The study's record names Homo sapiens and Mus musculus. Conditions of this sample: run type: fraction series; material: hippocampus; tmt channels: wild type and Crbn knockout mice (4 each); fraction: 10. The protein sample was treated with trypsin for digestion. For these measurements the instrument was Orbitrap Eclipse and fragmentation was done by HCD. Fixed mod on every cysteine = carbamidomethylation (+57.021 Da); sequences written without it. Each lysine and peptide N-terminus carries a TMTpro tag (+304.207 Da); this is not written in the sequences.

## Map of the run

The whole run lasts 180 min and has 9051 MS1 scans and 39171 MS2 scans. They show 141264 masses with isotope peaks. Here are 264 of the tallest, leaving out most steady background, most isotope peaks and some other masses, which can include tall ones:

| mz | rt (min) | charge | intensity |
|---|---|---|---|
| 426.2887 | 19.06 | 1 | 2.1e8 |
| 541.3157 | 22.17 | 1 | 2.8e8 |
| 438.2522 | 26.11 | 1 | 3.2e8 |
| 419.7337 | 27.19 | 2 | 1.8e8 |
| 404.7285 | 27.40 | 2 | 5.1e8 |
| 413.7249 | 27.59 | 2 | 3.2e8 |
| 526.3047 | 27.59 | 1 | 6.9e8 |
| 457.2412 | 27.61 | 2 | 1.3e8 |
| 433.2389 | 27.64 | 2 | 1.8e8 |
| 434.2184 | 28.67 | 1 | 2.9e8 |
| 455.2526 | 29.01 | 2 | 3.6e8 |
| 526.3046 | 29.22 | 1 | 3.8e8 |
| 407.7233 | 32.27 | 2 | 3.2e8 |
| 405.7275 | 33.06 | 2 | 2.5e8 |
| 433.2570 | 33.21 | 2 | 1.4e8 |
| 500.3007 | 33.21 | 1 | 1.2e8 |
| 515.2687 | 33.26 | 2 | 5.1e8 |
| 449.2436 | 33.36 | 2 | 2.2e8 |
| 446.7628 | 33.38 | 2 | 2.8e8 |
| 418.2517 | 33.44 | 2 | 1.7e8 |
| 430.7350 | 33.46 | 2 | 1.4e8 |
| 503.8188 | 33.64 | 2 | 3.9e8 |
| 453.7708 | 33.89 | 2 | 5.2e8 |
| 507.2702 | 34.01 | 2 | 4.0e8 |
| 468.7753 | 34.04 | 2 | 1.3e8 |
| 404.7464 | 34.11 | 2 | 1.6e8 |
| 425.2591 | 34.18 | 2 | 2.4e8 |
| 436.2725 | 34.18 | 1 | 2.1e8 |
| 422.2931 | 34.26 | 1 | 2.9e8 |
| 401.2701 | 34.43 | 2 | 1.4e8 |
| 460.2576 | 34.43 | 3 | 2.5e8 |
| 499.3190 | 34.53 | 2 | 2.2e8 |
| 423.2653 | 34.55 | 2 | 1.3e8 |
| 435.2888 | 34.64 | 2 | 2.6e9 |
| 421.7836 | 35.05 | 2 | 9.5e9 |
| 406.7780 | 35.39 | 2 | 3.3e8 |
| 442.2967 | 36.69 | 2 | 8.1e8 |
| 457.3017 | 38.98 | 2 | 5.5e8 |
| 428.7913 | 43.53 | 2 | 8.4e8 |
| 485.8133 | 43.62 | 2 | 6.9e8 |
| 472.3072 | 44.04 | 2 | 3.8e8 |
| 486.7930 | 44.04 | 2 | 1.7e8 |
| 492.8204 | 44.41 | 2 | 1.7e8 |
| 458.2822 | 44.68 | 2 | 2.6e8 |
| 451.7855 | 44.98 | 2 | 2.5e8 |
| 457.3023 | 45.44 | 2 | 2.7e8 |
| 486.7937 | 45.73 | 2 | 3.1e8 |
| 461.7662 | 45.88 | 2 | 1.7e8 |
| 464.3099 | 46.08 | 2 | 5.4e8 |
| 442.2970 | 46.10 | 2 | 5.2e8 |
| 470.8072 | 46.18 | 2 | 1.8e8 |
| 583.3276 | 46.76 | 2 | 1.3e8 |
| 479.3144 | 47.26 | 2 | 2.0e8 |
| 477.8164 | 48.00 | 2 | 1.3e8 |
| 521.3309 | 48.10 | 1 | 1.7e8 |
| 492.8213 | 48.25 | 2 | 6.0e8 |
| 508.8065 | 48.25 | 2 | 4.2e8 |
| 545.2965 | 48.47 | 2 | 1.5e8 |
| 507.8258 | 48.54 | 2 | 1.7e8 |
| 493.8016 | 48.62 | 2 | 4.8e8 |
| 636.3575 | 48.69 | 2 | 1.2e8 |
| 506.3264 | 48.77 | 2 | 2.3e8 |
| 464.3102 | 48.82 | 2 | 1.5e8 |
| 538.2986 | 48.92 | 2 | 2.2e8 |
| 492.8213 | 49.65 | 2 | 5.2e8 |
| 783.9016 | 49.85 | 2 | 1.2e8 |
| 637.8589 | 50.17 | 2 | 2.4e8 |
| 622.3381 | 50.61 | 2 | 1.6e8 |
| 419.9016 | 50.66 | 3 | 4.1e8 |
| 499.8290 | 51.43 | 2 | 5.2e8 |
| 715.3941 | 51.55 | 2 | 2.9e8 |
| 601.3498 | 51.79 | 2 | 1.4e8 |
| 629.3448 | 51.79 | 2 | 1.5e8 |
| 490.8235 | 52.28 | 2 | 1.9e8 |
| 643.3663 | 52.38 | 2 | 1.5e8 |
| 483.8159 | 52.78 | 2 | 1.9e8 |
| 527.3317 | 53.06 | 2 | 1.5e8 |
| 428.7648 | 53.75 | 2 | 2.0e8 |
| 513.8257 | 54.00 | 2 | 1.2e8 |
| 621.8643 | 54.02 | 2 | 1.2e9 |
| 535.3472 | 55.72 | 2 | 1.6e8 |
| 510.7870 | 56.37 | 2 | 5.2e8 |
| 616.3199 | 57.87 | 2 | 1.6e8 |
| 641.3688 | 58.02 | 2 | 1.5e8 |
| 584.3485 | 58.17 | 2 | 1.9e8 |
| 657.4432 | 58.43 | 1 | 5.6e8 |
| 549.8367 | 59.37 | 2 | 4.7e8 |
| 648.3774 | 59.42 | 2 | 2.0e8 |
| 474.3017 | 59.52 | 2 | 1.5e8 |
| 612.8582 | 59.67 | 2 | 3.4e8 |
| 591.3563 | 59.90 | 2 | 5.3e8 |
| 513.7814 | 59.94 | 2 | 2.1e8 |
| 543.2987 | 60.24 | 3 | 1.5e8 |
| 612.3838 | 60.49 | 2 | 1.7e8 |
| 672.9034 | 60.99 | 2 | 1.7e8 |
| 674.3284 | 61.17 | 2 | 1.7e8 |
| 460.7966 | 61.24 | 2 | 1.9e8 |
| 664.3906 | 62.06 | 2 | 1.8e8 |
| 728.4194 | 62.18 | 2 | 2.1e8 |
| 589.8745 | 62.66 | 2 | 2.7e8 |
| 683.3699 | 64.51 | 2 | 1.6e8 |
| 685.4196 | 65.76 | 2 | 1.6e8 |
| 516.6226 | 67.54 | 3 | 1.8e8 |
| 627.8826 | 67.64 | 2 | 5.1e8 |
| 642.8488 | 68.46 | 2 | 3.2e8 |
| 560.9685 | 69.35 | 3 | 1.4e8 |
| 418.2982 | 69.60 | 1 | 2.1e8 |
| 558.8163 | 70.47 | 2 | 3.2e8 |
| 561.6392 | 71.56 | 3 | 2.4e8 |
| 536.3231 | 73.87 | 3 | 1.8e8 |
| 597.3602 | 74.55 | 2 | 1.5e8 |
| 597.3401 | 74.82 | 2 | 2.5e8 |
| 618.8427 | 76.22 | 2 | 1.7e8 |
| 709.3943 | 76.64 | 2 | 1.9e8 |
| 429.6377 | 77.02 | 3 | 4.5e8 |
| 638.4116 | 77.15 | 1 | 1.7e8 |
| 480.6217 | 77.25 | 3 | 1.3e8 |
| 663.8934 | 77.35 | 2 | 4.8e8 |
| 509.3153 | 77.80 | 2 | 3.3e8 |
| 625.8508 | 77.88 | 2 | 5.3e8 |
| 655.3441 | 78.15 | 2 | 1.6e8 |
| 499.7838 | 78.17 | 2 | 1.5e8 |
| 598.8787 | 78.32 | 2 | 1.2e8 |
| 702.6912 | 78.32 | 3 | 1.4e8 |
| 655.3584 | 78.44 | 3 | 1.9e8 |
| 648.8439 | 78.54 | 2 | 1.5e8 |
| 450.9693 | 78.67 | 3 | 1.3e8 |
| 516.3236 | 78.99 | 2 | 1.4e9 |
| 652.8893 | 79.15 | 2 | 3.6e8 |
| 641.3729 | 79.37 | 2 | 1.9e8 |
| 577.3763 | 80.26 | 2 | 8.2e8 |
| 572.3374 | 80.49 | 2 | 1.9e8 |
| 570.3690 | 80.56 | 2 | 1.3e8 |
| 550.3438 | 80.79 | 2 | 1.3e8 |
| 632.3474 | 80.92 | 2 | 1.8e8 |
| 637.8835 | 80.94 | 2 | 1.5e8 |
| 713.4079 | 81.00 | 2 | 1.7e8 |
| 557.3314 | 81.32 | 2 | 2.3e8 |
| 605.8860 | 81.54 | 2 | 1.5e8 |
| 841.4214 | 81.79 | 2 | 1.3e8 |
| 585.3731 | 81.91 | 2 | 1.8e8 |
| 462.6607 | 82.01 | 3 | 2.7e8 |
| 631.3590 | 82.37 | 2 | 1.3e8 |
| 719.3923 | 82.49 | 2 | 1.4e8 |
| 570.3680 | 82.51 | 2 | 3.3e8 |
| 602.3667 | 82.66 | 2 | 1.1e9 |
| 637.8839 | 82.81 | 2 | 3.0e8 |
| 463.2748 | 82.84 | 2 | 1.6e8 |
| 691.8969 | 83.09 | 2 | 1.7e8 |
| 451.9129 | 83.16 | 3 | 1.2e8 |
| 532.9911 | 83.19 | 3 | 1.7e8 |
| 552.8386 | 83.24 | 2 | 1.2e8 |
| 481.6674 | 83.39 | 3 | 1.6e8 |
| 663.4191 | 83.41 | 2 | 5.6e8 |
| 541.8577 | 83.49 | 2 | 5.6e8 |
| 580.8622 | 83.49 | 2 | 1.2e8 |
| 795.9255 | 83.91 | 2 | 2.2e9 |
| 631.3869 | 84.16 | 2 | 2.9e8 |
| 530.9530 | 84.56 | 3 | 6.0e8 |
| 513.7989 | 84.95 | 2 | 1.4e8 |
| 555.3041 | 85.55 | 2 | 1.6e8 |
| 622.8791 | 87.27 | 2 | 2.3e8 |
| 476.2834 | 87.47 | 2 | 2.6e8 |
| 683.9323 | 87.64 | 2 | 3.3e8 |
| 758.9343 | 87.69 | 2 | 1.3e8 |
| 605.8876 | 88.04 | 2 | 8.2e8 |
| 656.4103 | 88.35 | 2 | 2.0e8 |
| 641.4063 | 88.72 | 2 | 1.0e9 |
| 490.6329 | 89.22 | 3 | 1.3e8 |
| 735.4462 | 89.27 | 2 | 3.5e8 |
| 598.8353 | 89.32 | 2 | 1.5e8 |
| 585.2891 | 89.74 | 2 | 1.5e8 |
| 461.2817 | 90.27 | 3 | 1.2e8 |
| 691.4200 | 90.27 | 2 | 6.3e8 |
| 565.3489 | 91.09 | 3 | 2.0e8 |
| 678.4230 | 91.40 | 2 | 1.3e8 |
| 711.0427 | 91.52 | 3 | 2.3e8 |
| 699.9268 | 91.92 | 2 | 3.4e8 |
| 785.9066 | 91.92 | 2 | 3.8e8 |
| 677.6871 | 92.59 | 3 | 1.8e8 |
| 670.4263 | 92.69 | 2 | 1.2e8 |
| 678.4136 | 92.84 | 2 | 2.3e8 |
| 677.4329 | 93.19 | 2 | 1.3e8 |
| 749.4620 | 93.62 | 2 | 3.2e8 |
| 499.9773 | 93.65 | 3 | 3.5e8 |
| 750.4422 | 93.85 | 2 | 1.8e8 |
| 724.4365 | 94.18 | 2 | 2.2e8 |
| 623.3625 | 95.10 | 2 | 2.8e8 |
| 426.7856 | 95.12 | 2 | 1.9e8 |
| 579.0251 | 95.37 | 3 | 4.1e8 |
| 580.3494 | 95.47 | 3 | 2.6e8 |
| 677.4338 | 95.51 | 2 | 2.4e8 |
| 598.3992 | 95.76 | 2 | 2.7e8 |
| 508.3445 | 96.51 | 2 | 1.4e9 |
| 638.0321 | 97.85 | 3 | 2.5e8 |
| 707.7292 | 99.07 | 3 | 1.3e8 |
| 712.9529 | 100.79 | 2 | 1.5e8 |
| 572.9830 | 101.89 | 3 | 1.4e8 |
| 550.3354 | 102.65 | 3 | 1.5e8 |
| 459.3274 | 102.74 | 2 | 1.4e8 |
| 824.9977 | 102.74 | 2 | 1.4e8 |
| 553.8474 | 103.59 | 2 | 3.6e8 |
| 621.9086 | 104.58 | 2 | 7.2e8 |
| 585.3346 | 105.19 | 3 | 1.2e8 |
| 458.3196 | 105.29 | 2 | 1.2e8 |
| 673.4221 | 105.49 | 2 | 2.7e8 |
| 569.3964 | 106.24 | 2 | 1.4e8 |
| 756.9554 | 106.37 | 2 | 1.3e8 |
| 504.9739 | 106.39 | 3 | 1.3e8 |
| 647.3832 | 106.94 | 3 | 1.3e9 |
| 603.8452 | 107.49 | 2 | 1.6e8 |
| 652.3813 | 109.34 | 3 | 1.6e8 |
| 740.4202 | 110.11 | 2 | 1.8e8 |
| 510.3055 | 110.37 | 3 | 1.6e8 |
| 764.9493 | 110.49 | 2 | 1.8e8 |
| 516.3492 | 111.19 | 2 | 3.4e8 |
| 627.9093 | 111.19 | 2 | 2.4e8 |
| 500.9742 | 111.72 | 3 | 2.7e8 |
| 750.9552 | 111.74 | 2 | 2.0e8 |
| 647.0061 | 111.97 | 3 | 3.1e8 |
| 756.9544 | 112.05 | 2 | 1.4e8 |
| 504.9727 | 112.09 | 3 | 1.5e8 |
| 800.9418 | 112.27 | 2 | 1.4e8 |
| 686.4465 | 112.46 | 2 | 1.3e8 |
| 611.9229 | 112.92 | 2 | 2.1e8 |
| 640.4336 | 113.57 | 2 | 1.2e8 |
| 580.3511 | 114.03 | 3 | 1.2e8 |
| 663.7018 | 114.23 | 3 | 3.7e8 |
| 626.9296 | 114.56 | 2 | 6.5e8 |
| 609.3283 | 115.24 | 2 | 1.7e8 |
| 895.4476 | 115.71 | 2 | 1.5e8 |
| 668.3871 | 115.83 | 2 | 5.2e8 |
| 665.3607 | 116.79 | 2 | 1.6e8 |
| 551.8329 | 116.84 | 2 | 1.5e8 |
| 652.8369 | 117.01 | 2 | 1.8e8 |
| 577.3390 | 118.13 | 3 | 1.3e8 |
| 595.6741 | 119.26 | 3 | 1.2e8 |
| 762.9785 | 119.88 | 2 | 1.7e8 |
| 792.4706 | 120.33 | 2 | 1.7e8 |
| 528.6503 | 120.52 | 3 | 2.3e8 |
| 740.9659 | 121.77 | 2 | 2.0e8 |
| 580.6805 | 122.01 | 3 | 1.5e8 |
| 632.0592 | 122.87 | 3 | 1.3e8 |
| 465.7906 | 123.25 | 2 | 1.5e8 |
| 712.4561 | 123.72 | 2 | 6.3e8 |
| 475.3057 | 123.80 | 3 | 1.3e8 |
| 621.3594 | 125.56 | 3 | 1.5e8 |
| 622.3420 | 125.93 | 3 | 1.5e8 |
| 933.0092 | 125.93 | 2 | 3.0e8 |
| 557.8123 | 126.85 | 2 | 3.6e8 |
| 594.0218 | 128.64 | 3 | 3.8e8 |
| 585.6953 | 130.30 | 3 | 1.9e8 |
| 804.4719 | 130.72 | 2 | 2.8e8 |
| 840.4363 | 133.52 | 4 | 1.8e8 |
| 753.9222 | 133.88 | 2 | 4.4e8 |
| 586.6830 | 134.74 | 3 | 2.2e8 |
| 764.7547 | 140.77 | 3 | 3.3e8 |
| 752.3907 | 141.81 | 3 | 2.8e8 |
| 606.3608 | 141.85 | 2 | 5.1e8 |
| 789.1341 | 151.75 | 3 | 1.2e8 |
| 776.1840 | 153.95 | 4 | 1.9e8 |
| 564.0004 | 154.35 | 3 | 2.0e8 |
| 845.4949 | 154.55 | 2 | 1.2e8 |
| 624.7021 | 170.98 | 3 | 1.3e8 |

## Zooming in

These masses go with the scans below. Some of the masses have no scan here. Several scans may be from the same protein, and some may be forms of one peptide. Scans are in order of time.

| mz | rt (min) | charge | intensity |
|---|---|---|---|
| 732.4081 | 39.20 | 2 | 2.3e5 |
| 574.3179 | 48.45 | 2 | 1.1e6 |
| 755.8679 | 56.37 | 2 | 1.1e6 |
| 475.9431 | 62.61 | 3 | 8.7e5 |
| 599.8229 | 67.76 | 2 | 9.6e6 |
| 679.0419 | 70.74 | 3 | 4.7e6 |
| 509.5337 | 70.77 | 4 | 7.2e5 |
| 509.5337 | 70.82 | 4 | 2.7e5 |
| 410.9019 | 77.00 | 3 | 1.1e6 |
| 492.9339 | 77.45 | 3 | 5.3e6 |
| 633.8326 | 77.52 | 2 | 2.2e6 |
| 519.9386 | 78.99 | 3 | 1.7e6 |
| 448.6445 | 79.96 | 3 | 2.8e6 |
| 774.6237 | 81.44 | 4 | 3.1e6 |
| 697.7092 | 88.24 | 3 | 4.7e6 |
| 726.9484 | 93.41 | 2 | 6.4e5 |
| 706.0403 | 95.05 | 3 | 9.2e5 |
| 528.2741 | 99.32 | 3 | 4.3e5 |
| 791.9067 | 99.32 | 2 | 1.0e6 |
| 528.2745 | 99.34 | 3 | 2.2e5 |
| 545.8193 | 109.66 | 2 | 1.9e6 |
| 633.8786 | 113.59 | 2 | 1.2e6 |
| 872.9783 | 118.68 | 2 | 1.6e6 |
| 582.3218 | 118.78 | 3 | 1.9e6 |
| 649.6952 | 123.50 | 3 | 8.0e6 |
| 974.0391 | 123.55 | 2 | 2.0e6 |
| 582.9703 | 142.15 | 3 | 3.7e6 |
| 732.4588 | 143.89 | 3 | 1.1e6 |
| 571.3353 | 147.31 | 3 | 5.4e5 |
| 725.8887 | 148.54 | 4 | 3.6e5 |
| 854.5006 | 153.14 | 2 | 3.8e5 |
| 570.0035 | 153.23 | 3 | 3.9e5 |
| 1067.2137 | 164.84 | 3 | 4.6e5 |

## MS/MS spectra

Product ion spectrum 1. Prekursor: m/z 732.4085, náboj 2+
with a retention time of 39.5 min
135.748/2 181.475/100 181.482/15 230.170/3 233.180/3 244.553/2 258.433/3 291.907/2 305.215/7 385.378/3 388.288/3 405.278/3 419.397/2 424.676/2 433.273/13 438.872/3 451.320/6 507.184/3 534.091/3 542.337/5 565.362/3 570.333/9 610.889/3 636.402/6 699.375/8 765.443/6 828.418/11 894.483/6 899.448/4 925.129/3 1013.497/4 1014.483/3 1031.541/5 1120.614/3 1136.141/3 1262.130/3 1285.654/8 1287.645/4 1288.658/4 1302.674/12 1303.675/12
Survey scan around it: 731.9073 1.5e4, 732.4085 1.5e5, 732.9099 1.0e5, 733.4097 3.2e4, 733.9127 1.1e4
Interpreted peaks: 305.215 [whole tag]; 405.278 [a1]; 433.273 [b1]; 451.320 [y1]; 542.337 [a2]; 565.362 [y2]; 570.333 [b2]; 636.402 [y3]; 699.375 [b3]; 765.443 [y4]; 828.418 [b4]; 894.483 [y5]; 899.448 [b5]; 1013.497 [b6]; 1031.541 [y6]
Call: QHEEANK - confident
Source protein: PC4 and SFRS1-interacting protein (Psip1, Q99JF8)

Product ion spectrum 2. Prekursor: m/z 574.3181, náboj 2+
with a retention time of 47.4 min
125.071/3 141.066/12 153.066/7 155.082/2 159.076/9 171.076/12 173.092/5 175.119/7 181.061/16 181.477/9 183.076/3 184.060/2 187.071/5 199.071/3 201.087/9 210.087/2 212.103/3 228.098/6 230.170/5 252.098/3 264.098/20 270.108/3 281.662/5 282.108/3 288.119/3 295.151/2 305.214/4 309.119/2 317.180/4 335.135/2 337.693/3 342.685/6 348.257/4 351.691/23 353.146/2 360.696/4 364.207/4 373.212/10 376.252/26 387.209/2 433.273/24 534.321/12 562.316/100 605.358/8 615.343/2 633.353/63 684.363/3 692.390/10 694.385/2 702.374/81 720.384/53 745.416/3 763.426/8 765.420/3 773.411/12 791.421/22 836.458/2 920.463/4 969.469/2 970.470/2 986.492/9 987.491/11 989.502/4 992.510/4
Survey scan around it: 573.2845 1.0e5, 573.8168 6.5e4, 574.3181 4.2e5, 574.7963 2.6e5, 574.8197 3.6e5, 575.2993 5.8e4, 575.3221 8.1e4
Interpreted peaks: 175.119 [y1]; 295.151 [y2-NH3]; 305.214 [whole tag]; 694.385 [b3]; 765.420 [b4]; 836.458 [b5]
Call: NFQAAHR - fairly confident
Source protein: PC4 and SFRS1-interacting protein (Psip1, Q99JF8)

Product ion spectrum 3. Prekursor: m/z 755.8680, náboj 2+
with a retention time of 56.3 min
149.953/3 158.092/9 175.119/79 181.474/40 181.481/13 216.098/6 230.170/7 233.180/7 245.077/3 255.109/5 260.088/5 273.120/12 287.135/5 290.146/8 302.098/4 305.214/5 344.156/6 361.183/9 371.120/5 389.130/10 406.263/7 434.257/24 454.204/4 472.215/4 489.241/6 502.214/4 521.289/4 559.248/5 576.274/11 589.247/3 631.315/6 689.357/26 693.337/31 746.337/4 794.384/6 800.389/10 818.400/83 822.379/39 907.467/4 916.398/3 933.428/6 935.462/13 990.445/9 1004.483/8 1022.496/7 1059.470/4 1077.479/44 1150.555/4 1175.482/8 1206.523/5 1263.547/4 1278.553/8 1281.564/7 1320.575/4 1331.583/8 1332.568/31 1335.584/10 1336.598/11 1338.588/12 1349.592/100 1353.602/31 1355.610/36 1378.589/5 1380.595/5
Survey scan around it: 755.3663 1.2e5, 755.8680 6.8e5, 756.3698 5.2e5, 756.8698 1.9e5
Interpreted peaks: 158.092 [y1-NH3]; 175.119 [y1]; 216.098 [int SQ]; 245.077 [int DE]; 260.088 [int SGD]; 273.120 [y2-NH3]; 287.135 [int SQA]; 290.146 [y2]; 302.098 [int GDE]; 305.214 [whole tag]; 344.156 [y3-NH3]; 361.183 [y3]; 389.130 [int SGDE]; 406.263 [a1]; 434.257 [b1]; 472.215 [y4-NH3]; 489.241 [y4]; 521.289 [b2]; 559.248 [y5-NH3]; 576.274 [y5]; 689.357 [y6]; 693.337 [b4]; 794.384 [a5]; 800.389 [y7-H2O]; 818.400 [y7]; 822.379 [b5]; 907.467 [a6]; 916.398 [y8-NH3]; 933.428 [y8]; 935.462 [b6]; 990.445 [y9]; 1004.483 [b7-H2O]; 1022.496 [b7]; 1059.470 [y10-H2O]; 1077.479 [y10]; 1150.555 [b8]
Call: ESGDELSQADR - confident
Source protein: Dystonin (Dst, Q91ZU6)

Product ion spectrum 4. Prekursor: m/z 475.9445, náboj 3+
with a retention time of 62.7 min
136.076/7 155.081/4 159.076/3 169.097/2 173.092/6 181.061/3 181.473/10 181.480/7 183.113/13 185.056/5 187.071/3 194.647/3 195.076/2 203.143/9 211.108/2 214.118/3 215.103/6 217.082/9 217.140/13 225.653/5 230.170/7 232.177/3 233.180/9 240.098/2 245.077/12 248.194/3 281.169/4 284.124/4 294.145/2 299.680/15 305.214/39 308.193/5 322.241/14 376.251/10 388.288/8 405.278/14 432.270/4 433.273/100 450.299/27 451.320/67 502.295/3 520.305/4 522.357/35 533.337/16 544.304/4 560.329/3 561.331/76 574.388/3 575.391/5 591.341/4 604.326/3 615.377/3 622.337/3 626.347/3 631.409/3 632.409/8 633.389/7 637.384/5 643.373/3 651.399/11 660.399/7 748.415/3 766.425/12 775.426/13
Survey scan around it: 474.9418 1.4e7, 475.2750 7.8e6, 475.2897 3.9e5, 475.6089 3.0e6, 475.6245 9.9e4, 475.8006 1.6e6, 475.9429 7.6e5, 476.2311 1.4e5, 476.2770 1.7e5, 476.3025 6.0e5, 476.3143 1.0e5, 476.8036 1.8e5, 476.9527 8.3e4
Interpreted peaks: 215.103 [int VD]; 217.082 [int DE-CO]; 245.077 [int DE]; 305.214 [whole tag]; 405.278 [a1]; 433.273 [b1]; 451.320 [y1]; 522.357 [y2]; 533.337 [a2]; 544.304 [b2-NH3]; 561.331 [b2]; 632.409 [a3]; 633.389 [y3-H2O]; 643.373 [b3-NH3]; 651.399 [y3]; 660.399 [b3]; 748.415 [y4-H2O]; 766.425 [y4]; 775.426 [b4]
Call: QQVDEAK - confident
Source protein: Dystonin (Dst, Q91ZU6)

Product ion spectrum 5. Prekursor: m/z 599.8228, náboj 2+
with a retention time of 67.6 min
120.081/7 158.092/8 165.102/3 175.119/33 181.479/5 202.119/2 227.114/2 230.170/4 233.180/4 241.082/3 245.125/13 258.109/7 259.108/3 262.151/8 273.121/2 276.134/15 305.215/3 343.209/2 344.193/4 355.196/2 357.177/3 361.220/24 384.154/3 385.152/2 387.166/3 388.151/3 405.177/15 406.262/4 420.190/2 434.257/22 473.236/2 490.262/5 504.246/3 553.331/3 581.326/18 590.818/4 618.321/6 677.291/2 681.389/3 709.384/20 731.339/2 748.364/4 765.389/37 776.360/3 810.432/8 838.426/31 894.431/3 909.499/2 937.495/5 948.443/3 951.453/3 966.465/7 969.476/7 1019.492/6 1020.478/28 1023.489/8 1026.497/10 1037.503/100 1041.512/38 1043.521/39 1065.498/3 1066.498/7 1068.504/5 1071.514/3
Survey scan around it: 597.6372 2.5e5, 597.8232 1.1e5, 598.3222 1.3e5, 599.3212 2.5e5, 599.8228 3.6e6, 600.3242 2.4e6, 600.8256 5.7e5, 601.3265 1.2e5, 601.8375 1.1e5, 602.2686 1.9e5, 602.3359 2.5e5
Interpreted peaks: 120.081 [Imm-F]; 158.092 [y1-NH3]; 175.119 [y1]; 245.125 [y2-NH3]; 258.109 [int QE]; 262.151 [y2]; 276.134 [int FQ]; 305.215 [whole tag]; 343.209 [y3-H2O]; 344.193 [y3-NH3]; 357.177 [int QEV]; 361.220 [y3]; 387.166 [int FQE-H2O]; 405.177 [int FQE]; 406.262 [a1]; 434.257 [b1]; 473.236 [y4-NH3]; 490.262 [y4]; 504.246 [int FQEV]; 553.331 [a2]; 581.326 [b2]; 590.818 [p-H2O++]; 618.321 [y5]; 681.389 [a3]; 709.384 [b3]; 748.364 [y6-NH3]; 765.389 [y6]; 810.432 [a4]; 838.426 [b4]; 909.499 [a5]; 937.495 [b5]
Call: EFQEVSR - confident
Source protein: Dystonin (Dst, Q91ZU6)

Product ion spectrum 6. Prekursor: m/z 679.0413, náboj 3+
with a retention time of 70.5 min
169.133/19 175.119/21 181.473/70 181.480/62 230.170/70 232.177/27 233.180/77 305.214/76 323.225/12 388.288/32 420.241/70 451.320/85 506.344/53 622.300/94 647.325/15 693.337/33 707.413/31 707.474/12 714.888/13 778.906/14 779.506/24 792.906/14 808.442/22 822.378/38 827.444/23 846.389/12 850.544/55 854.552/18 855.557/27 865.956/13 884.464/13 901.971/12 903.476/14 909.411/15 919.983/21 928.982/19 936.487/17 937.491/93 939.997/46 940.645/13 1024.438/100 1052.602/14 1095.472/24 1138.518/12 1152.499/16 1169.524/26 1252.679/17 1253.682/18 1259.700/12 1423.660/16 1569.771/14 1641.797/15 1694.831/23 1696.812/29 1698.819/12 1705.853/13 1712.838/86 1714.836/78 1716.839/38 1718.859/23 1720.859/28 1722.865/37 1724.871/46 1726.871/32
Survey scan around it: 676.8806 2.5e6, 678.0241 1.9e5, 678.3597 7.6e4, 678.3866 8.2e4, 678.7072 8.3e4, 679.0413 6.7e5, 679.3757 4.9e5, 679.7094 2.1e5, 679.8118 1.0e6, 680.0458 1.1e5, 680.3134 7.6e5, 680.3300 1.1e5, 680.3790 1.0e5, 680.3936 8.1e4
Interpreted peaks: 305.214 [whole tag]; 420.241 [b1]; 451.320 [y1]; 506.344 [y4++]; 622.300 [b3]; 693.337 [b4]; 707.413 [y8++]; 792.906 [b10++]; 808.442 [y10++]; 822.378 [b5]; 909.411 [b6]; 940.645 [y3]; 1024.438 [b7]; 1095.472 [b8]; 1152.499 [b9]
Call: DSDAESDAGKK - confident
Source protein: Microtubule cross-linking factor 3 (Mtcl3, Q6NZL0) (or a close relative)

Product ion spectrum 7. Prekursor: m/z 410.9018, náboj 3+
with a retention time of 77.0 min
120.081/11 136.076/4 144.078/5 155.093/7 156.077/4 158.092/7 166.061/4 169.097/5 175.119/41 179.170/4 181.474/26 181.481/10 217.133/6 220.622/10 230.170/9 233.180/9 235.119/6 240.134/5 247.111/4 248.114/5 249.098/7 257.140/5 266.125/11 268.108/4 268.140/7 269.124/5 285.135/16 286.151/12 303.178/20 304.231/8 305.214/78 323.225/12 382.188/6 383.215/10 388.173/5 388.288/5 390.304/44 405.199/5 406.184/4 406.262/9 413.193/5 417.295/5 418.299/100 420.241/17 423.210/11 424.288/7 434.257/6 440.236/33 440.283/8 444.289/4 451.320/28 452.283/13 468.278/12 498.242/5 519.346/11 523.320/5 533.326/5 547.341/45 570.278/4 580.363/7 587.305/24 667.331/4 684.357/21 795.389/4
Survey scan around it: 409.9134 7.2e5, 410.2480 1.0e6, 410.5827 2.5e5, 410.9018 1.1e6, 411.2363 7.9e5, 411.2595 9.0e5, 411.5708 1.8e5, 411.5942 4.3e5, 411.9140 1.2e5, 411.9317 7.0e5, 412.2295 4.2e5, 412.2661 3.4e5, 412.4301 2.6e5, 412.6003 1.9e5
Interpreted peaks: 120.081 [Imm-F]; 158.092 [y1-NH3]; 175.119 [y1]; 220.622 [y3++]; 257.140 [int FH-CO]; 266.125 [int HQ]; 285.135 [int FH]; 286.151 [y2-NH3]; 303.178 [y2]; 305.214 [whole tag]; 382.188 [int PFH]; 390.304 [a1]; 413.193 [int FHQ]; 418.299 [b1]; 423.210 [y3-NH3]; 440.236 [y3]; 519.346 [a2]; 547.341 [b2]; 570.278 [y4-NH3]; 587.305 [y4]; 667.331 [y5-NH3]; 684.357 [y5]; 795.389 [y6-H2O]
Call: LEPFHQR - confident
Source protein: E3 ubiquitin-protein ligase RNF31 (Rnf31, Q924T7)

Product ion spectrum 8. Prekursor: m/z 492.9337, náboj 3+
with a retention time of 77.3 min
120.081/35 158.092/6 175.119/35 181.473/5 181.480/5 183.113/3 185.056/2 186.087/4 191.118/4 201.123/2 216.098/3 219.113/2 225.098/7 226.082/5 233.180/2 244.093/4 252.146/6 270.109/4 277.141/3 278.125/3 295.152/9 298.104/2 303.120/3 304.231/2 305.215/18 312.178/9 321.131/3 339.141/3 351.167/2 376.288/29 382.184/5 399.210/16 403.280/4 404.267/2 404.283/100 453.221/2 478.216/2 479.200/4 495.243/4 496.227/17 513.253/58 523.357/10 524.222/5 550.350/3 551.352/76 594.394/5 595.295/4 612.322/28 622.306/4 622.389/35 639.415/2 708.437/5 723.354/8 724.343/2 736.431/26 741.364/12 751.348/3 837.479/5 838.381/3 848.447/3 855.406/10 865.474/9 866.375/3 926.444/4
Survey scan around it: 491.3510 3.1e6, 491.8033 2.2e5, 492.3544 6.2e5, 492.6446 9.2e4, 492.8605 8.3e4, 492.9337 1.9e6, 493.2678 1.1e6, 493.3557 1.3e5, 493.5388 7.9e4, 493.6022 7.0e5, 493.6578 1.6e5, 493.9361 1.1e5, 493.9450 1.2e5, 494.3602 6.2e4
Interpreted peaks: 120.081 [Imm-F]; 158.092 [y1-NH3]; 175.119 [y1]; 186.087 [int AN]; 191.118 [int FA-CO]; 216.098 [int NE-CO]; 219.113 [int FA]; 225.098 [int SH]; 226.082 [int NE-H2O]; 244.093 [int NE]; 295.152 [y2-NH3]; 305.215 [whole tag]; 312.178 [y2]; 321.131 [int NSH-H2O]; 339.141 [int NSH]; 376.288 [a1]; 382.184 [y3-NH3]; 399.210 [y3]; 404.283 [b1]; 495.243 [y4-H2O]; 496.227 [y4-NH3]; 513.253 [y4]; 523.357 [a2]; 551.352 [b2]; 594.394 [a3]; 595.295 [y5-NH3]; 612.322 [y5]; 622.389 [b3]; 708.437 [a4]; 723.354 [y6-H2O]; 724.343 [y6-NH3]; 736.431 [b4]; 741.364 [y6]; 837.479 [a5]; 838.381 [y7-NH3]; 848.447 [b5-NH3]; 855.406 [y7]; 865.474 [b5]; 926.444 [y8]
Call: VFANEVNSHR - confident
Source protein: Dystonin (Dst, Q91ZU6)

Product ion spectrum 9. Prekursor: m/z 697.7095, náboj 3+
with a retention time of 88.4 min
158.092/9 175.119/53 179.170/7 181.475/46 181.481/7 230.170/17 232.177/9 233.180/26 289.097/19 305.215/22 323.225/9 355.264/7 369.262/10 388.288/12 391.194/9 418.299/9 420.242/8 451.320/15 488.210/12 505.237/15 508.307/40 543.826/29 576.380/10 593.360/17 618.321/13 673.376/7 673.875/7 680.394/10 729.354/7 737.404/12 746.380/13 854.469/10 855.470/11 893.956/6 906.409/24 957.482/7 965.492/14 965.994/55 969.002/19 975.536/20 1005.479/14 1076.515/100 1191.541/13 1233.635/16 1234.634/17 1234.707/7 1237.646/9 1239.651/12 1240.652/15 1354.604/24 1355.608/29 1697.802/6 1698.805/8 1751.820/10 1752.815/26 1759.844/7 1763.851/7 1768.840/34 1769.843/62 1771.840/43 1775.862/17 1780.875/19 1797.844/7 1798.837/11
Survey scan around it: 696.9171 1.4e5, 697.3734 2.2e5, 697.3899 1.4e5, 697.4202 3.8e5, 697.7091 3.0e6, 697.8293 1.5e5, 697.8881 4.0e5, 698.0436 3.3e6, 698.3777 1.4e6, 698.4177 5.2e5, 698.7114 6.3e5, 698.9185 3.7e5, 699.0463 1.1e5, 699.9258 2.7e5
Interpreted peaks: 158.092 [y1-NH3]; 175.119 [y1]; 305.215 [whole tag]; 369.262 [b1++]; 391.194 [y3]; 488.210 [y4-NH3]; 505.237 [y4]; 508.307 [b3++]; 543.826 [b4++]; 593.360 [b5++]; 618.321 [y5]; 673.376 [b6++]; 673.875 [b6++ M+1]; 729.354 [y6-NH3]; 737.404 [b7++]; 746.380 [y6]; 906.409 [y7]; 1005.479 [y8]; 1076.515 [y9]; 1191.541 [y10]; 1354.604 [y11]; 1355.608 [y11 M+1]
Call: KYDAVCQINSER - confident
Source protein: Dystonin (Dst, Q91ZU6)

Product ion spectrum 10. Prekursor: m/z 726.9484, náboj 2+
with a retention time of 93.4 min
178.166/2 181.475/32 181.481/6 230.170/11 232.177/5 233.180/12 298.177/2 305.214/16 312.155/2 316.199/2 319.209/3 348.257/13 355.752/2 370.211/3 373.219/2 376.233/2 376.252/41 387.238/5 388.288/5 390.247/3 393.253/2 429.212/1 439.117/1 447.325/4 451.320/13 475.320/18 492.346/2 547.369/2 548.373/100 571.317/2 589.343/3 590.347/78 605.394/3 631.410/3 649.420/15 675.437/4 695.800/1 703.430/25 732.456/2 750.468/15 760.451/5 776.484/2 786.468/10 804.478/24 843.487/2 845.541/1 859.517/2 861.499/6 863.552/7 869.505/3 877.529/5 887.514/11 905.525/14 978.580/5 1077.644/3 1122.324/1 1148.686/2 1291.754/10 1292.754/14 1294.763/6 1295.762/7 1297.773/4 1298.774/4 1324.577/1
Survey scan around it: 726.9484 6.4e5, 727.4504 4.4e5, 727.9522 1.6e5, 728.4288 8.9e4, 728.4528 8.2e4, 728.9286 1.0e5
Interpreted peaks: 305.214 [whole tag]; 348.257 [a1]; 376.252 [b1]; 447.325 [a2]; 451.320 [y1]; 475.320 [b2]; 548.373 [y2]; 590.347 [b3]; 631.410 [y3-H2O]; 649.420 [y3]; 675.437 [a4]; 703.430 [b4]; 732.456 [y4-H2O]; 750.468 [y4]; 776.484 [a5]; 786.468 [b5-H2O]; 804.478 [b5]; 845.541 [y5-H2O]; 863.552 [y5]; 877.529 [a6]; 887.514 [b6-H2O]; 905.525 [b6]; 978.580 [y6]; 1077.644 [y7]
Call: AVDITTPK - confident
Source protein: PC4 and SFRS1-interacting protein (Psip1, Q99JF8)

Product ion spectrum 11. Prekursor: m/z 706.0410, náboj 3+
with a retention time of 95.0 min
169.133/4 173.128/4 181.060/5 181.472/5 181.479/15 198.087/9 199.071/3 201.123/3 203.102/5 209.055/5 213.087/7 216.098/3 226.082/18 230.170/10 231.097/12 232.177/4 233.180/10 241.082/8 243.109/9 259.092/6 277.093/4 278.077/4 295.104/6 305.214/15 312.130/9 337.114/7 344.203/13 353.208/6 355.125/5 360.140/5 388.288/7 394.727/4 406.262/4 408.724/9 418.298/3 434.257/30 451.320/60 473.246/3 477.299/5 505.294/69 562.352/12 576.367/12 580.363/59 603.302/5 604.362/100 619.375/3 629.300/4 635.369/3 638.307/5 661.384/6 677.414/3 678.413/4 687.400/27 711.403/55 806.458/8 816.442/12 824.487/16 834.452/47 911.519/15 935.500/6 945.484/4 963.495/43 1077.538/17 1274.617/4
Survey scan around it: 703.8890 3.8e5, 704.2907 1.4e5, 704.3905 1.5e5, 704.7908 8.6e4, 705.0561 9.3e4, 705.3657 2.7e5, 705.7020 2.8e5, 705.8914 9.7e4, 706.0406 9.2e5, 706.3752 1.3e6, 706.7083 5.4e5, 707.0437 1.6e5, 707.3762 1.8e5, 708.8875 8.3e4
Interpreted peaks: 173.128 [int VT-CO]; 198.087 [int QS-H2O]; 201.123 [int VT]; 203.102 [int TE-CO]; 213.087 [int TE-H2O]; 216.098 [int QS]; 231.097 [int TE]; 241.082 [int EE-H2O]; 243.109 [int NQ]; 259.092 [int EE]; 305.214 [whole tag]; 360.140 [int TEE]; 406.262 [a1]; 434.257 [b1]; 451.320 [y1]; 477.299 [a2]; 505.294 [b2]; 562.352 [y2-H2O]; 576.367 [a3]; 580.363 [y2]; 604.362 [b3]; 687.400 [b4-H2O]; 711.403 [y3]; 806.458 [a5]; 816.442 [b5-H2O]; 824.487 [y4]; 834.452 [b5]; 911.519 [y5]; 935.500 [a6]; 945.484 [b6-H2O]; 963.495 [b6]; 1077.538 [b7]; 1274.617 [b9-H2O]
Call: EAVTEENQSLMEK - confident
Source protein: Dystonin (Dst, Q91ZU6)

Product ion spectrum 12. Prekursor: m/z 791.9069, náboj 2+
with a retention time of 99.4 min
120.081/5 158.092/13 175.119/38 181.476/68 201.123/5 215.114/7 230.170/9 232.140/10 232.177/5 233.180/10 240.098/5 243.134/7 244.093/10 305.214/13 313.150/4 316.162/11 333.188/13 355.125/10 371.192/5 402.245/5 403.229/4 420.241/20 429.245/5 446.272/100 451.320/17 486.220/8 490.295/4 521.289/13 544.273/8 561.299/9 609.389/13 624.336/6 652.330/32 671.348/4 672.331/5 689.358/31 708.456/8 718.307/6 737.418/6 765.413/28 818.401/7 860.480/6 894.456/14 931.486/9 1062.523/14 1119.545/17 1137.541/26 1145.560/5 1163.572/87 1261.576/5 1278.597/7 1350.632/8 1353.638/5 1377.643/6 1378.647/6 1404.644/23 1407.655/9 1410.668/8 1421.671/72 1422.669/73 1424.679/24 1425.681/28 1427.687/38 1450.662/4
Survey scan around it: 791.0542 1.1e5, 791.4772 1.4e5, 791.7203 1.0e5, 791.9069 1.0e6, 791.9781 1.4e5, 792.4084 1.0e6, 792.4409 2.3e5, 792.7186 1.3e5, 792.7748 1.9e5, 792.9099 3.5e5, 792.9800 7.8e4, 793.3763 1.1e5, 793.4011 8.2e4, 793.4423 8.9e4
Interpreted peaks: 158.092 [y1-NH3]; 175.119 [y1]; 215.114 [y2-NH3]; 232.140 [y2]; 243.134 [int LE]; 244.093 [int QD]; 305.214 [whole tag]; 316.162 [y3-NH3]; 333.188 [y3]; 371.192 [int LEQ]; 420.241 [b1]; 429.245 [y4-NH3]; 446.272 [y4]; 486.220 [int LEQD]; 521.289 [b2]; 544.273 [y5-NH3]; 561.299 [y5]; 624.336 [a3]; 652.330 [b3]; 671.348 [y6-H2O]; 672.331 [y6-NH3]; 689.358 [y6]; 737.418 [a4]; 765.413 [b4]; 818.401 [y7]; 894.456 [b5]; 931.486 [y8]; 1062.523 [y9]; 1137.541 [b7]; 1145.560 [y10-H2O]; 1163.572 [y10]
Call: DTMLEQDITGR - confident
Source protein: Dystonin (Dst, Q91ZU6)

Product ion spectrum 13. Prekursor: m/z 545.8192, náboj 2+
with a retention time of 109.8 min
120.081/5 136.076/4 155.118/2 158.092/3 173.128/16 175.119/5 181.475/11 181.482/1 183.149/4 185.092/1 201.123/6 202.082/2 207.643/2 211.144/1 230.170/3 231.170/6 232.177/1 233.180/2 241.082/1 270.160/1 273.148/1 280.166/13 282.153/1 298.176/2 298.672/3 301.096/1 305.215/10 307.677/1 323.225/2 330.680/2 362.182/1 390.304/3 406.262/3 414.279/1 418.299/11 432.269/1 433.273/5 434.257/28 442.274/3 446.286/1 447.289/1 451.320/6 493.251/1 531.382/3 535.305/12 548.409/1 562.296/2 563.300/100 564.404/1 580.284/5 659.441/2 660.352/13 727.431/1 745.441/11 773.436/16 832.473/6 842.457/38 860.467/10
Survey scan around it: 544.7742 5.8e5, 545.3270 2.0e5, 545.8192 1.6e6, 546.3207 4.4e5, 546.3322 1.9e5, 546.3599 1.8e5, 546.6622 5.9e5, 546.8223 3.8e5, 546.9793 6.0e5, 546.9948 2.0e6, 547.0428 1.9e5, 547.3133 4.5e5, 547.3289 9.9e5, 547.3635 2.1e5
Interpreted peaks: 173.128 [int LS-CO]; 183.149 [int PL-CO]; 201.123 [int LS]; 211.144 [int PL]; 231.170 [y2]; 280.166 [int PLS-H2O]; 298.176 [int PLS]; 305.215 [whole tag]; 406.262 [a1]; 434.257 [b1]; 535.305 [a2]; 563.300 [b2]; 660.352 [b3]; 745.441 [a4]; 773.436 [b4]; 832.473 [a5]; 842.457 [b5-H2O]; 860.467 [b5]
Call: EEPLSIV - fairly confident
Source protein: High mobility group nucleosome-binding domain-containing protein 5 (Hmgn5, Q9JL35)

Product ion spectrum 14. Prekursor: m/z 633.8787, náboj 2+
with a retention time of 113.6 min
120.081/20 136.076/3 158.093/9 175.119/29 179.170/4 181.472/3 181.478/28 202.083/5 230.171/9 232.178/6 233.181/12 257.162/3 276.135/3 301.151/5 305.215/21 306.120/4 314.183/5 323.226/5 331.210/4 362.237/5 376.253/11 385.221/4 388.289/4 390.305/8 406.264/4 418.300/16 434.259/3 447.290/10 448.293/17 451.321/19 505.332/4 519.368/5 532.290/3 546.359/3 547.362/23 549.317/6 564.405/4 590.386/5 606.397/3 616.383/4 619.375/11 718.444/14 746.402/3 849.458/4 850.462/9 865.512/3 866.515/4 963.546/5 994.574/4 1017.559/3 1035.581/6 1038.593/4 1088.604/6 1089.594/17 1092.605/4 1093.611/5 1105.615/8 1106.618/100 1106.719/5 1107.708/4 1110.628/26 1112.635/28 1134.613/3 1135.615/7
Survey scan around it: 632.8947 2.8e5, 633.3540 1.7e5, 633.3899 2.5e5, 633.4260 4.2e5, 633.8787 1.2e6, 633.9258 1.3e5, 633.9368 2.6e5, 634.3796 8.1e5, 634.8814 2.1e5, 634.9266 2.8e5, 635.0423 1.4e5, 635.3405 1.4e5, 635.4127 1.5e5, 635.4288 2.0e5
Interpreted peaks: 120.081 [Imm-F]; 158.093 [y1-NH3]; 175.119 [y1]; 257.162 [y2-NH3]; 276.135 [int FAG]; 301.151 [int SNV]; 305.215 [whole tag]; 314.183 [y3-NH3]; 331.210 [y3]; 385.221 [y4-NH3]; 390.305 [a1]; 418.300 [b1]; 505.332 [b2]; 532.290 [y5-NH3]; 549.317 [y5]; 619.375 [b3]; 718.444 [b4]; 849.458 [y8]; 865.512 [b5]
Call: LSNVFAGVR - confident
Source protein: Hormone-sensitive lipase (Lipe, P54310)

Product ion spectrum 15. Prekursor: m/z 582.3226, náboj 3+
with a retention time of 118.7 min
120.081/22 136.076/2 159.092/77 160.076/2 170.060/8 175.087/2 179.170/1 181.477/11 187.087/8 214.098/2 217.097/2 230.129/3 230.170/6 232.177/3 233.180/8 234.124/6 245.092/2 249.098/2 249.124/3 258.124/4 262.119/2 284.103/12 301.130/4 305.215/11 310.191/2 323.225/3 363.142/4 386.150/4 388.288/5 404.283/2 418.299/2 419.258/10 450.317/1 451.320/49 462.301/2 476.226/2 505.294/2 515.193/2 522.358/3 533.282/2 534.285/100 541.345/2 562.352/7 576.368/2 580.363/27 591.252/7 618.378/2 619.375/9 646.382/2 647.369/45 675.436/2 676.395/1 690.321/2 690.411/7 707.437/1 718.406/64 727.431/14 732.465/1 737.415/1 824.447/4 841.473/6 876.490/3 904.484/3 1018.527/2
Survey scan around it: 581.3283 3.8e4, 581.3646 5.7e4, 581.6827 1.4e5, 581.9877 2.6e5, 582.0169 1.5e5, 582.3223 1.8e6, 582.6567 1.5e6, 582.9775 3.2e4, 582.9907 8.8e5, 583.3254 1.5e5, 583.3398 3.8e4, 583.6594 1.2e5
Interpreted peaks: 120.081 [Imm-F]; 159.092 [Imm-W]; 230.129 [int AW-CO]; 234.124 [int NF-CO]; 258.124 [int AW]; 262.119 [int NF]; 301.130 [int WN]; 305.215 [whole tag]; 419.258 [b1]; 451.320 [y1]; 534.285 [b2]; 562.352 [y2-H2O]; 580.363 [y2]; 619.375 [a3]; 647.369 [b3]; 690.411 [a4]; 718.406 [b4]; 727.431 [y3]; 824.447 [y4-NH3]; 841.473 [y4]; 876.490 [a5]; 904.484 [b5]; 1018.527 [b6]
Call: NDIAWNFEK - confident
Source protein: Glutathione peroxidase 1 (Gpx1, P11352)

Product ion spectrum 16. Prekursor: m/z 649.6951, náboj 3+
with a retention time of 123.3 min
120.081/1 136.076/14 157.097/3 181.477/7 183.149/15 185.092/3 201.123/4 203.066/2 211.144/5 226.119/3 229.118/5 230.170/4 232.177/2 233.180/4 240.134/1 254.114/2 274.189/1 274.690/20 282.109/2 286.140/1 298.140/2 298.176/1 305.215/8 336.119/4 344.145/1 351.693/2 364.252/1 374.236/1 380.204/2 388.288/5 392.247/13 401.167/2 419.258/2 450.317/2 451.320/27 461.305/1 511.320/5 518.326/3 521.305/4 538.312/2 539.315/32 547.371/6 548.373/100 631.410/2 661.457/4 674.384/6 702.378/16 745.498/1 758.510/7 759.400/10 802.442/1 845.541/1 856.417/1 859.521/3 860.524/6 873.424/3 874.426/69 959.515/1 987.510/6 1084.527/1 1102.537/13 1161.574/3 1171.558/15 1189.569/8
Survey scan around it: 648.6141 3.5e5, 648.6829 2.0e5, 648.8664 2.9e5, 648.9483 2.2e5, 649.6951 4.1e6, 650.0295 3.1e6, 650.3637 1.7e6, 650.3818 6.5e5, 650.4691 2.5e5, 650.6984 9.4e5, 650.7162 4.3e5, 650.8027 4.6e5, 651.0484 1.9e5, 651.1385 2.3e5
Interpreted peaks: 120.081 [Imm-F]; 136.076 [Imm-Y]; 157.097 [int SP-CO]; 183.149 [int PL-CO]; 185.092 [int SP]; 201.123 [int DL-CO]; 203.066 [int DS]; 211.144 [int PL]; 229.118 [int DL]; 274.690 [y2++]; 286.140 [int GDL]; 298.176 [int SPL]; 305.215 [whole tag]; 336.119 [int YGD]; 344.145 [int DLD]; 364.252 [a1]; 392.247 [b1]; 401.167 [int GDLD]; 451.320 [y1]; 511.320 [a2]; 521.305 [b2-H2O]; 539.315 [b2]; 548.373 [y2]; 661.457 [y3]; 674.384 [a3]; 702.378 [b3]; 758.510 [y4]; 759.400 [b4]; 845.541 [y5]; 856.417 [b5-H2O]; 874.426 [b5]; 959.515 [a6]; 987.510 [b6]; 1084.527 [b7-H2O]; 1102.537 [b7]; 1161.574 [a8]; 1171.558 [b8-H2O]; 1189.569 [b8]
Call: SFYGDLDSPLPK - confident
Source protein: Microtubule cross-linking factor 3 (Mtcl3, Q6NZL0)

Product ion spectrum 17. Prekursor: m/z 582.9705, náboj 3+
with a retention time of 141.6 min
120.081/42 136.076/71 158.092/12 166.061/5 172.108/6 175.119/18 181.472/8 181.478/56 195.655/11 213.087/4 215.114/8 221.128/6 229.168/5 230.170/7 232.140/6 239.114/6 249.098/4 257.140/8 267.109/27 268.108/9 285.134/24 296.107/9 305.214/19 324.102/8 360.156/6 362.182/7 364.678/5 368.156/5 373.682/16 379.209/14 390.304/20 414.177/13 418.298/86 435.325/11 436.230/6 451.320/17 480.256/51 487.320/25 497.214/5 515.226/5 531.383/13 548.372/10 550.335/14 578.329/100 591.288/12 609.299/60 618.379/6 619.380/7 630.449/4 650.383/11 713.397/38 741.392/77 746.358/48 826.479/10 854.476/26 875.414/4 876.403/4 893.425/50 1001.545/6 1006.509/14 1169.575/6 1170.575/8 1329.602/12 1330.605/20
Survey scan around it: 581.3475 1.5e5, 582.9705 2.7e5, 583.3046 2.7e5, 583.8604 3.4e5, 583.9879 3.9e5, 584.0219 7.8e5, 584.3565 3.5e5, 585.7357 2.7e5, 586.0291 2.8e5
Interpreted peaks: 120.081 [Imm-F]; 136.076 [Imm-Y]; 158.092 [y1-NH3]; 175.119 [y1]; 215.114 [y2-NH3]; 232.140 [y2]; 239.114 [int HE-CO]; 249.098 [int HE-H2O]; 257.140 [int FH-CO]; 267.109 [int HE]; 285.134 [int FH]; 296.107 [int CY-CO]; 305.214 [whole tag]; 324.102 [int CY]; 362.182 [y3-NH3]; 364.678 [y6-H2O++]; 368.156 [int HET]; 373.682 [y6++]; 379.209 [y3]; 390.304 [a1]; 414.177 [int FHE]; 418.298 [b1]; 480.256 [y4]; 515.226 [int FHET]; 550.335 [a2]; 578.329 [b2]; 591.288 [y5-H2O]; 609.299 [y5]; 713.397 [a3]; 741.392 [b3]; 746.358 [y6]; 826.479 [a4]; 854.476 [b4]; 875.414 [y7-H2O]; 876.403 [y7-NH3]; 893.425 [y7]; 1001.545 [b5]; 1006.509 [y8]; 1169.575 [y9]; 1170.575 [y9 M+1]; 1329.602 [y10]
Call: ICYIFHETFGR - confident
Source protein: Dynamin-1-like protein (Dnm1l, Q8K1M6)

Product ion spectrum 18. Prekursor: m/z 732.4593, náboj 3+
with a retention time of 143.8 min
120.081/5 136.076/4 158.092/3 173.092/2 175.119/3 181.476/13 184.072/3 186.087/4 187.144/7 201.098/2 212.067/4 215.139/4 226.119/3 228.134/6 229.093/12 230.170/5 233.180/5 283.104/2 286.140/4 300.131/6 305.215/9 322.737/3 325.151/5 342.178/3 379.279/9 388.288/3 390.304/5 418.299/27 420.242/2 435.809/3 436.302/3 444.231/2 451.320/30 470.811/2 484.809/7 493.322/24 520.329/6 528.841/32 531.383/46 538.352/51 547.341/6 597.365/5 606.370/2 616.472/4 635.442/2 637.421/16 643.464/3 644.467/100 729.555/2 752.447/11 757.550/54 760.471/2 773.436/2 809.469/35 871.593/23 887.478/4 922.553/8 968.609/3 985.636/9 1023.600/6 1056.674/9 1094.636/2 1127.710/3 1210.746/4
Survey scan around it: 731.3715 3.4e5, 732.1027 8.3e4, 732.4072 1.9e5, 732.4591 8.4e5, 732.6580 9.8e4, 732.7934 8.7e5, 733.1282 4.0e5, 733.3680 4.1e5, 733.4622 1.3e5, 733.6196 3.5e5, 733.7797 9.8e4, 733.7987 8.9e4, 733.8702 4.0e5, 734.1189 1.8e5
Interpreted peaks: 158.092 [y1-NH3]; 175.119 [y1]; 186.087 [int NA]; 390.304 [a1]; 418.299 [b1]; 436.302 [b5++]; 484.809 [b6-NH3++]; 493.322 [b6++]; 520.329 [b7-NH3++]; 528.841 [b7++]; 531.383 [b2]; 616.472 [a3]; 644.467 [b3]; 809.469 [y4]; 871.593 [b5]; 968.609 [b6-NH3]; 985.636 [b6]; 1056.674 [b7]
Call: LILARNALQSDSKR at M+2 - fairly confident
Source protein: Dystonin (Dst, Q91ZU6)

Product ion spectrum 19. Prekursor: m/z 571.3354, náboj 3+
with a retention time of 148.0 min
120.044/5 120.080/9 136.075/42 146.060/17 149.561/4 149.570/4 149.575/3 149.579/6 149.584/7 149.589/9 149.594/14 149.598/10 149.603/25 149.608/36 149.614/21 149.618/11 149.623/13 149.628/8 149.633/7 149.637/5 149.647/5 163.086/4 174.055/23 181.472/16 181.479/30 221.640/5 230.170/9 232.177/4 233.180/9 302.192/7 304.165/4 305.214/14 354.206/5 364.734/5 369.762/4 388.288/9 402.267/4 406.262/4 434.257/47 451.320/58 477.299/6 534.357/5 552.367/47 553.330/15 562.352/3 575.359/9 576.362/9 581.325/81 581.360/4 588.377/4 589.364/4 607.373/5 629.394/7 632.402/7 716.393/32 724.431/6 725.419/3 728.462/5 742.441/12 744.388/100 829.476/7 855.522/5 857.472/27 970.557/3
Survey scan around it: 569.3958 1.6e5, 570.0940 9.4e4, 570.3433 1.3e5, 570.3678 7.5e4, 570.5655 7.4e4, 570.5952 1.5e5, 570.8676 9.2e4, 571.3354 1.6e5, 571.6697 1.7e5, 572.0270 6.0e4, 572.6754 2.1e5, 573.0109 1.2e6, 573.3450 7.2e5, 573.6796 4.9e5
Interpreted peaks: 120.080 [Imm-F]; 136.075 [Imm-Y]; 304.165 [int LW(kyn)]; 305.214 [whole tag]; 406.262 [a1]; 434.257 [b1]; 451.320 [y1]; 534.357 [y2-H2O]; 552.367 [y2]; 553.330 [a2]; 581.325 [b2]; 716.393 [a3]; 724.431 [y3-H2O]; 725.419 [y3-NH3]; 742.441 [y3]; 744.388 [b3]; 829.476 [a4]; 855.522 [y4]; 857.472 [b4]; 970.557 [b5]
Call: EFYILW(kyn)TK - fairly confident
Source protein: Calpain-2 catalytic subunit (Capn2, O08529)

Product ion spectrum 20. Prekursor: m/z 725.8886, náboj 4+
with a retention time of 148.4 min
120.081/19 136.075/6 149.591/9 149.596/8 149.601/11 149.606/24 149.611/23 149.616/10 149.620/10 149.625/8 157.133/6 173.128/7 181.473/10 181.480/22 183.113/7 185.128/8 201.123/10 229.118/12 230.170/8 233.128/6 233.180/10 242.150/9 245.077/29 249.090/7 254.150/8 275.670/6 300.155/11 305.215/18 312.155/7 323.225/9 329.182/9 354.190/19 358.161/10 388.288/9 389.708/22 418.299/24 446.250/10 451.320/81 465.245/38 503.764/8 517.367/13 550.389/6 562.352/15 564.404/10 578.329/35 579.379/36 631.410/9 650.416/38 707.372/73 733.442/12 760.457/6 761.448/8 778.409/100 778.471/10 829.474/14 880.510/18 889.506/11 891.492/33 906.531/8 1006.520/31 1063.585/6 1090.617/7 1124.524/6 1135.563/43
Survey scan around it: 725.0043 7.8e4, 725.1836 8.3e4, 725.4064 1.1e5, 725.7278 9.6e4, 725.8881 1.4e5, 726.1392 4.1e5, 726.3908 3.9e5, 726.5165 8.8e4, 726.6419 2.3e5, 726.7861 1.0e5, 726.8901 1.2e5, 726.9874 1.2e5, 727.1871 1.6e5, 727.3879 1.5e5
Interpreted peaks: 157.133 [int AL-CO]; 173.128 [int SL-CO]; 183.113 [int SL-H2O]; 185.128 [int AL]; 201.123 [int SL]; 229.118 [int LD]; 242.150 [int LQ]; 245.077 [int DE]; 249.090 [int TM(ox)]; 300.155 [int ALD]; 305.215 [whole tag]; 329.182 [int SLQ]; 358.161 [int LDE]; 451.320 [y1]; 465.245 [b1]; 562.352 [y2-NH3]; 578.329 [b2]; 579.379 [y2]; 650.416 [y3]; 707.372 [b3]; 761.448 [y4-NH3]; 778.409 [b4]; 778.471 [y4]; 889.506 [y5-NH3]; 891.492 [b5]; 906.531 [y5]; 1006.520 [b6]; 1090.617 [y7-CH4SO]; 1135.563 [b7]
Call: CIEALDELASLQVTM(ox)QQAQK - confident
Source protein: PC4 and SFRS1-interacting protein (Psip1, Q99JF8)

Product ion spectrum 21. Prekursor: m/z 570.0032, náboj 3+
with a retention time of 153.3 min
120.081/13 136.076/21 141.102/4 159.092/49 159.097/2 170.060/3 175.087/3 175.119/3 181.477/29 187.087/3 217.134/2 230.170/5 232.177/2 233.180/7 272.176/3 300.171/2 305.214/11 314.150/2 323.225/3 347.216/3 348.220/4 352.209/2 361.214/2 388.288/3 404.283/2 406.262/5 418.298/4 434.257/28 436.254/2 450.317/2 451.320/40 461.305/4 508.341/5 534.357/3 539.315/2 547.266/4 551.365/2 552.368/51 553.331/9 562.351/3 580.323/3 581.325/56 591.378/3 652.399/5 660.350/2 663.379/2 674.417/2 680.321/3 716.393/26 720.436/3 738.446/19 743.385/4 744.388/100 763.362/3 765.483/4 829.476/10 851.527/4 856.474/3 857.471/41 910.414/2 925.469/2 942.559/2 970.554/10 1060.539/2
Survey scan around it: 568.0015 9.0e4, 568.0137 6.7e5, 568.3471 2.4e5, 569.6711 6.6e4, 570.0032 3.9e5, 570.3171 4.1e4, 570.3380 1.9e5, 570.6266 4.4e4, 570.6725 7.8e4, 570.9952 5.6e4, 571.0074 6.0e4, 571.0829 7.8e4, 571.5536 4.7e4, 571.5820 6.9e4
Compared with scan 19, the neutral mass is about 4.00 Da lighter. The peaks in common include that scan's b1, b2, b3, b4, b5, y1 and y2. Shifted by that mass: that scan's y3 to 738.446, y4 to 851.527.
Interpreted peaks: 120.081 [Imm-F]; 136.076 [Imm-Y]; 159.092 [Imm-W]; 272.176 [int LW-CO]; 300.171 [int LW]; 305.214 [whole tag]; 361.214 [y3-NH3++]; 406.262 [a1]; 434.257 [b1]; 451.320 [y1]; 534.357 [y2-H2O]; 552.368 [y2]; 553.331 [a2]; 581.325 [b2]; 716.393 [a3]; 720.436 [y3-H2O]; 738.446 [y3]; 744.388 [b3]; 829.476 [a4]; 851.527 [y4]; 857.471 [b4]; 942.559 [a5]; 970.554 [b5]
Call: EFYILWTK - confident
Source protein: Calpain-2 catalytic subunit (Capn2, O08529)

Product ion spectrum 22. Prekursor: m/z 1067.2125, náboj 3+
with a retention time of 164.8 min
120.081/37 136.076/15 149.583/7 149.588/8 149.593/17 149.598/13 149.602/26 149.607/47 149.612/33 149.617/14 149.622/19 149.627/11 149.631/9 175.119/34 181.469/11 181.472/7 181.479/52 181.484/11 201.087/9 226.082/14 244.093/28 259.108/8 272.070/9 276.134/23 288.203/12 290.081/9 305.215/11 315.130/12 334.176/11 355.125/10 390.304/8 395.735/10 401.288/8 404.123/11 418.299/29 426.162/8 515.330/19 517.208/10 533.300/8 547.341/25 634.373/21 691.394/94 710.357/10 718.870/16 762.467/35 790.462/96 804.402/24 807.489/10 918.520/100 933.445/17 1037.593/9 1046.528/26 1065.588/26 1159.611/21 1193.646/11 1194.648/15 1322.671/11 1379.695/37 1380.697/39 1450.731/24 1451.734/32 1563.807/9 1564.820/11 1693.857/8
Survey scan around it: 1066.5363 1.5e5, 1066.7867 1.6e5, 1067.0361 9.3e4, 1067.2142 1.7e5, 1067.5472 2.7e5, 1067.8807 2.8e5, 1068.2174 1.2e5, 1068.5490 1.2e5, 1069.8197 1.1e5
Interpreted peaks: 120.081 [Imm-F]; 136.076 [Imm-Y]; 175.119 [y1]; 201.087 [int EA]; 226.082 [int NE-H2O]; 244.093 [int NE]; 272.070 [int EC-H2O]; 276.134 [int QF]; 288.203 [y2]; 290.081 [int EC]; 305.215 [whole tag]; 315.130 [int NEA]; 334.176 [int GYI]; 390.304 [a1]; 401.288 [y3]; 404.123 [int CEN]; 418.299 [b1]; 515.330 [y4]; 517.208 [int CENL]; 547.341 [b2]; 634.373 [b3]; 691.394 [b4]; 762.467 [a5]; 790.462 [b5]; 804.402 [y6]; 918.520 [b6]; 933.445 [y7]; 1037.593 [a7]; 1046.528 [y8]; 1065.588 [b7]; 1159.611 [y9]; 1193.646 [b8]; 1194.648 [b8 M+1]; 1322.671 [y10]; 1379.695 [y11]; 1380.697 [y11 M+1]; 1450.731 [y12]; 1451.734 [y12 M+1]; 1563.807 [y13]; 1564.820 [y13 M+1]
Call: LESGVQFQNEAEIAGYILECENLLR - confident
Source protein: Dystonin (Dst, Q91ZU6)

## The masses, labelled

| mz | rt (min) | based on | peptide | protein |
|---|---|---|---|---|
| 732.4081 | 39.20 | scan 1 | QHEEANK | Psip1 |
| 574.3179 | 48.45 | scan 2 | NFQAAHR | Psip1 |
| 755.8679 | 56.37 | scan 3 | ESGDELSQADR | Dst |
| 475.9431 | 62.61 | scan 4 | QQVDEAK | Dst |
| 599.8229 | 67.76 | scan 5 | EFQEVSR | Dst |
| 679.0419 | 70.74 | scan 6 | DSDAESDAGKK | Mtcl3 (or a close relative) |
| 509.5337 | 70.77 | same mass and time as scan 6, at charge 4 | DSDAESDAGKK | Mtcl3 (or a close relative) |
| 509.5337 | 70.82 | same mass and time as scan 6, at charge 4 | DSDAESDAGKK | Mtcl3 (or a close relative) |
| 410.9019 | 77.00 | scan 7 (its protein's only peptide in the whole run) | LEPFHQR | Rnf31 (rests on one peptide) |
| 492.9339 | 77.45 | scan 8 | VFANEVNSHR | Dst |
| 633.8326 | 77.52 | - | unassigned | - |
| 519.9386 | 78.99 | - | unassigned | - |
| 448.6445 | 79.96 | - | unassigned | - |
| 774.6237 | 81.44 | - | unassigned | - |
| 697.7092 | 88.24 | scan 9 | KYDAVCQINSER | Dst |
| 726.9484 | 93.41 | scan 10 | AVDITTPK | Psip1 |
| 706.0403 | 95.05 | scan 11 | EAVTEENQSLMEK | Dst |
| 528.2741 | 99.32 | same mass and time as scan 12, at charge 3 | DTMLEQDITGR | Dst |
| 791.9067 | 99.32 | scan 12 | DTMLEQDITGR | Dst |
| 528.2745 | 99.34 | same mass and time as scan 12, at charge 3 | DTMLEQDITGR | Dst |
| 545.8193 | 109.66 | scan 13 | EEPLSIV | Hmgn5 |
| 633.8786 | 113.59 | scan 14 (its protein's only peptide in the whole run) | LSNVFAGVR | Lipe (rests on one peptide) |
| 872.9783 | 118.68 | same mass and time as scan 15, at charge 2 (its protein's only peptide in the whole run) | NDIAWNFEK | Gpx1 (rests on one peptide) |
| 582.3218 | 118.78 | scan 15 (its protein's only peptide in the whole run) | NDIAWNFEK | Gpx1 (rests on one peptide) |
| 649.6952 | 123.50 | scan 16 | SFYGDLDSPLPK | Mtcl3 |
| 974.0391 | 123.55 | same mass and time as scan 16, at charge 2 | SFYGDLDSPLPK | Mtcl3 |
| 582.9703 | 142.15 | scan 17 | ICYIFHETFGR | Dnm1l |
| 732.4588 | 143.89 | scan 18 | LILARNALQSDSKR at M+2 | Dst |
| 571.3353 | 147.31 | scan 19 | EFYILW(kyn)TK | Capn2 |
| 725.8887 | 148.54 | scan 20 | CIEALDELASLQVTM(ox)QQAQK | Psip1 |
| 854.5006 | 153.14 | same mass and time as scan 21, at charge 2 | EFYILWTK | Capn2 |
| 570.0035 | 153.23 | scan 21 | EFYILWTK | Capn2 |
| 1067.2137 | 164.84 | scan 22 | LESGVQFQNEAEIAGYILECENLLR | Dst |

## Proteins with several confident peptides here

- Scans 1, 2, 10 and 20: 4 peptides of PC4 and SFRS1-interacting protein (Psip1, Q99JF8). These scans cover residues 136-143, 291-297, 371-390 and 447-453 of its 528 residues.
- Scans 3, 4, 5, 8, 9, 11, 12, 18 and 22: 9 peptides of Dystonin (Dst, Q91ZU6). These scans cover residues 404-442, 3639-3649, 4131-4141, 4961-4973, 4997-5003, 5047-5053, 5739-5750 and 6462-6471 of its 7393 residues.
- Scans 6 and 16: 2 peptides of Microtubule cross-linking factor 3 (Mtcl3, Q6NZL0). These scans cover residues 560-571 and 748-758 of its 945 residues. 1 of the peptides could also come from a close relative.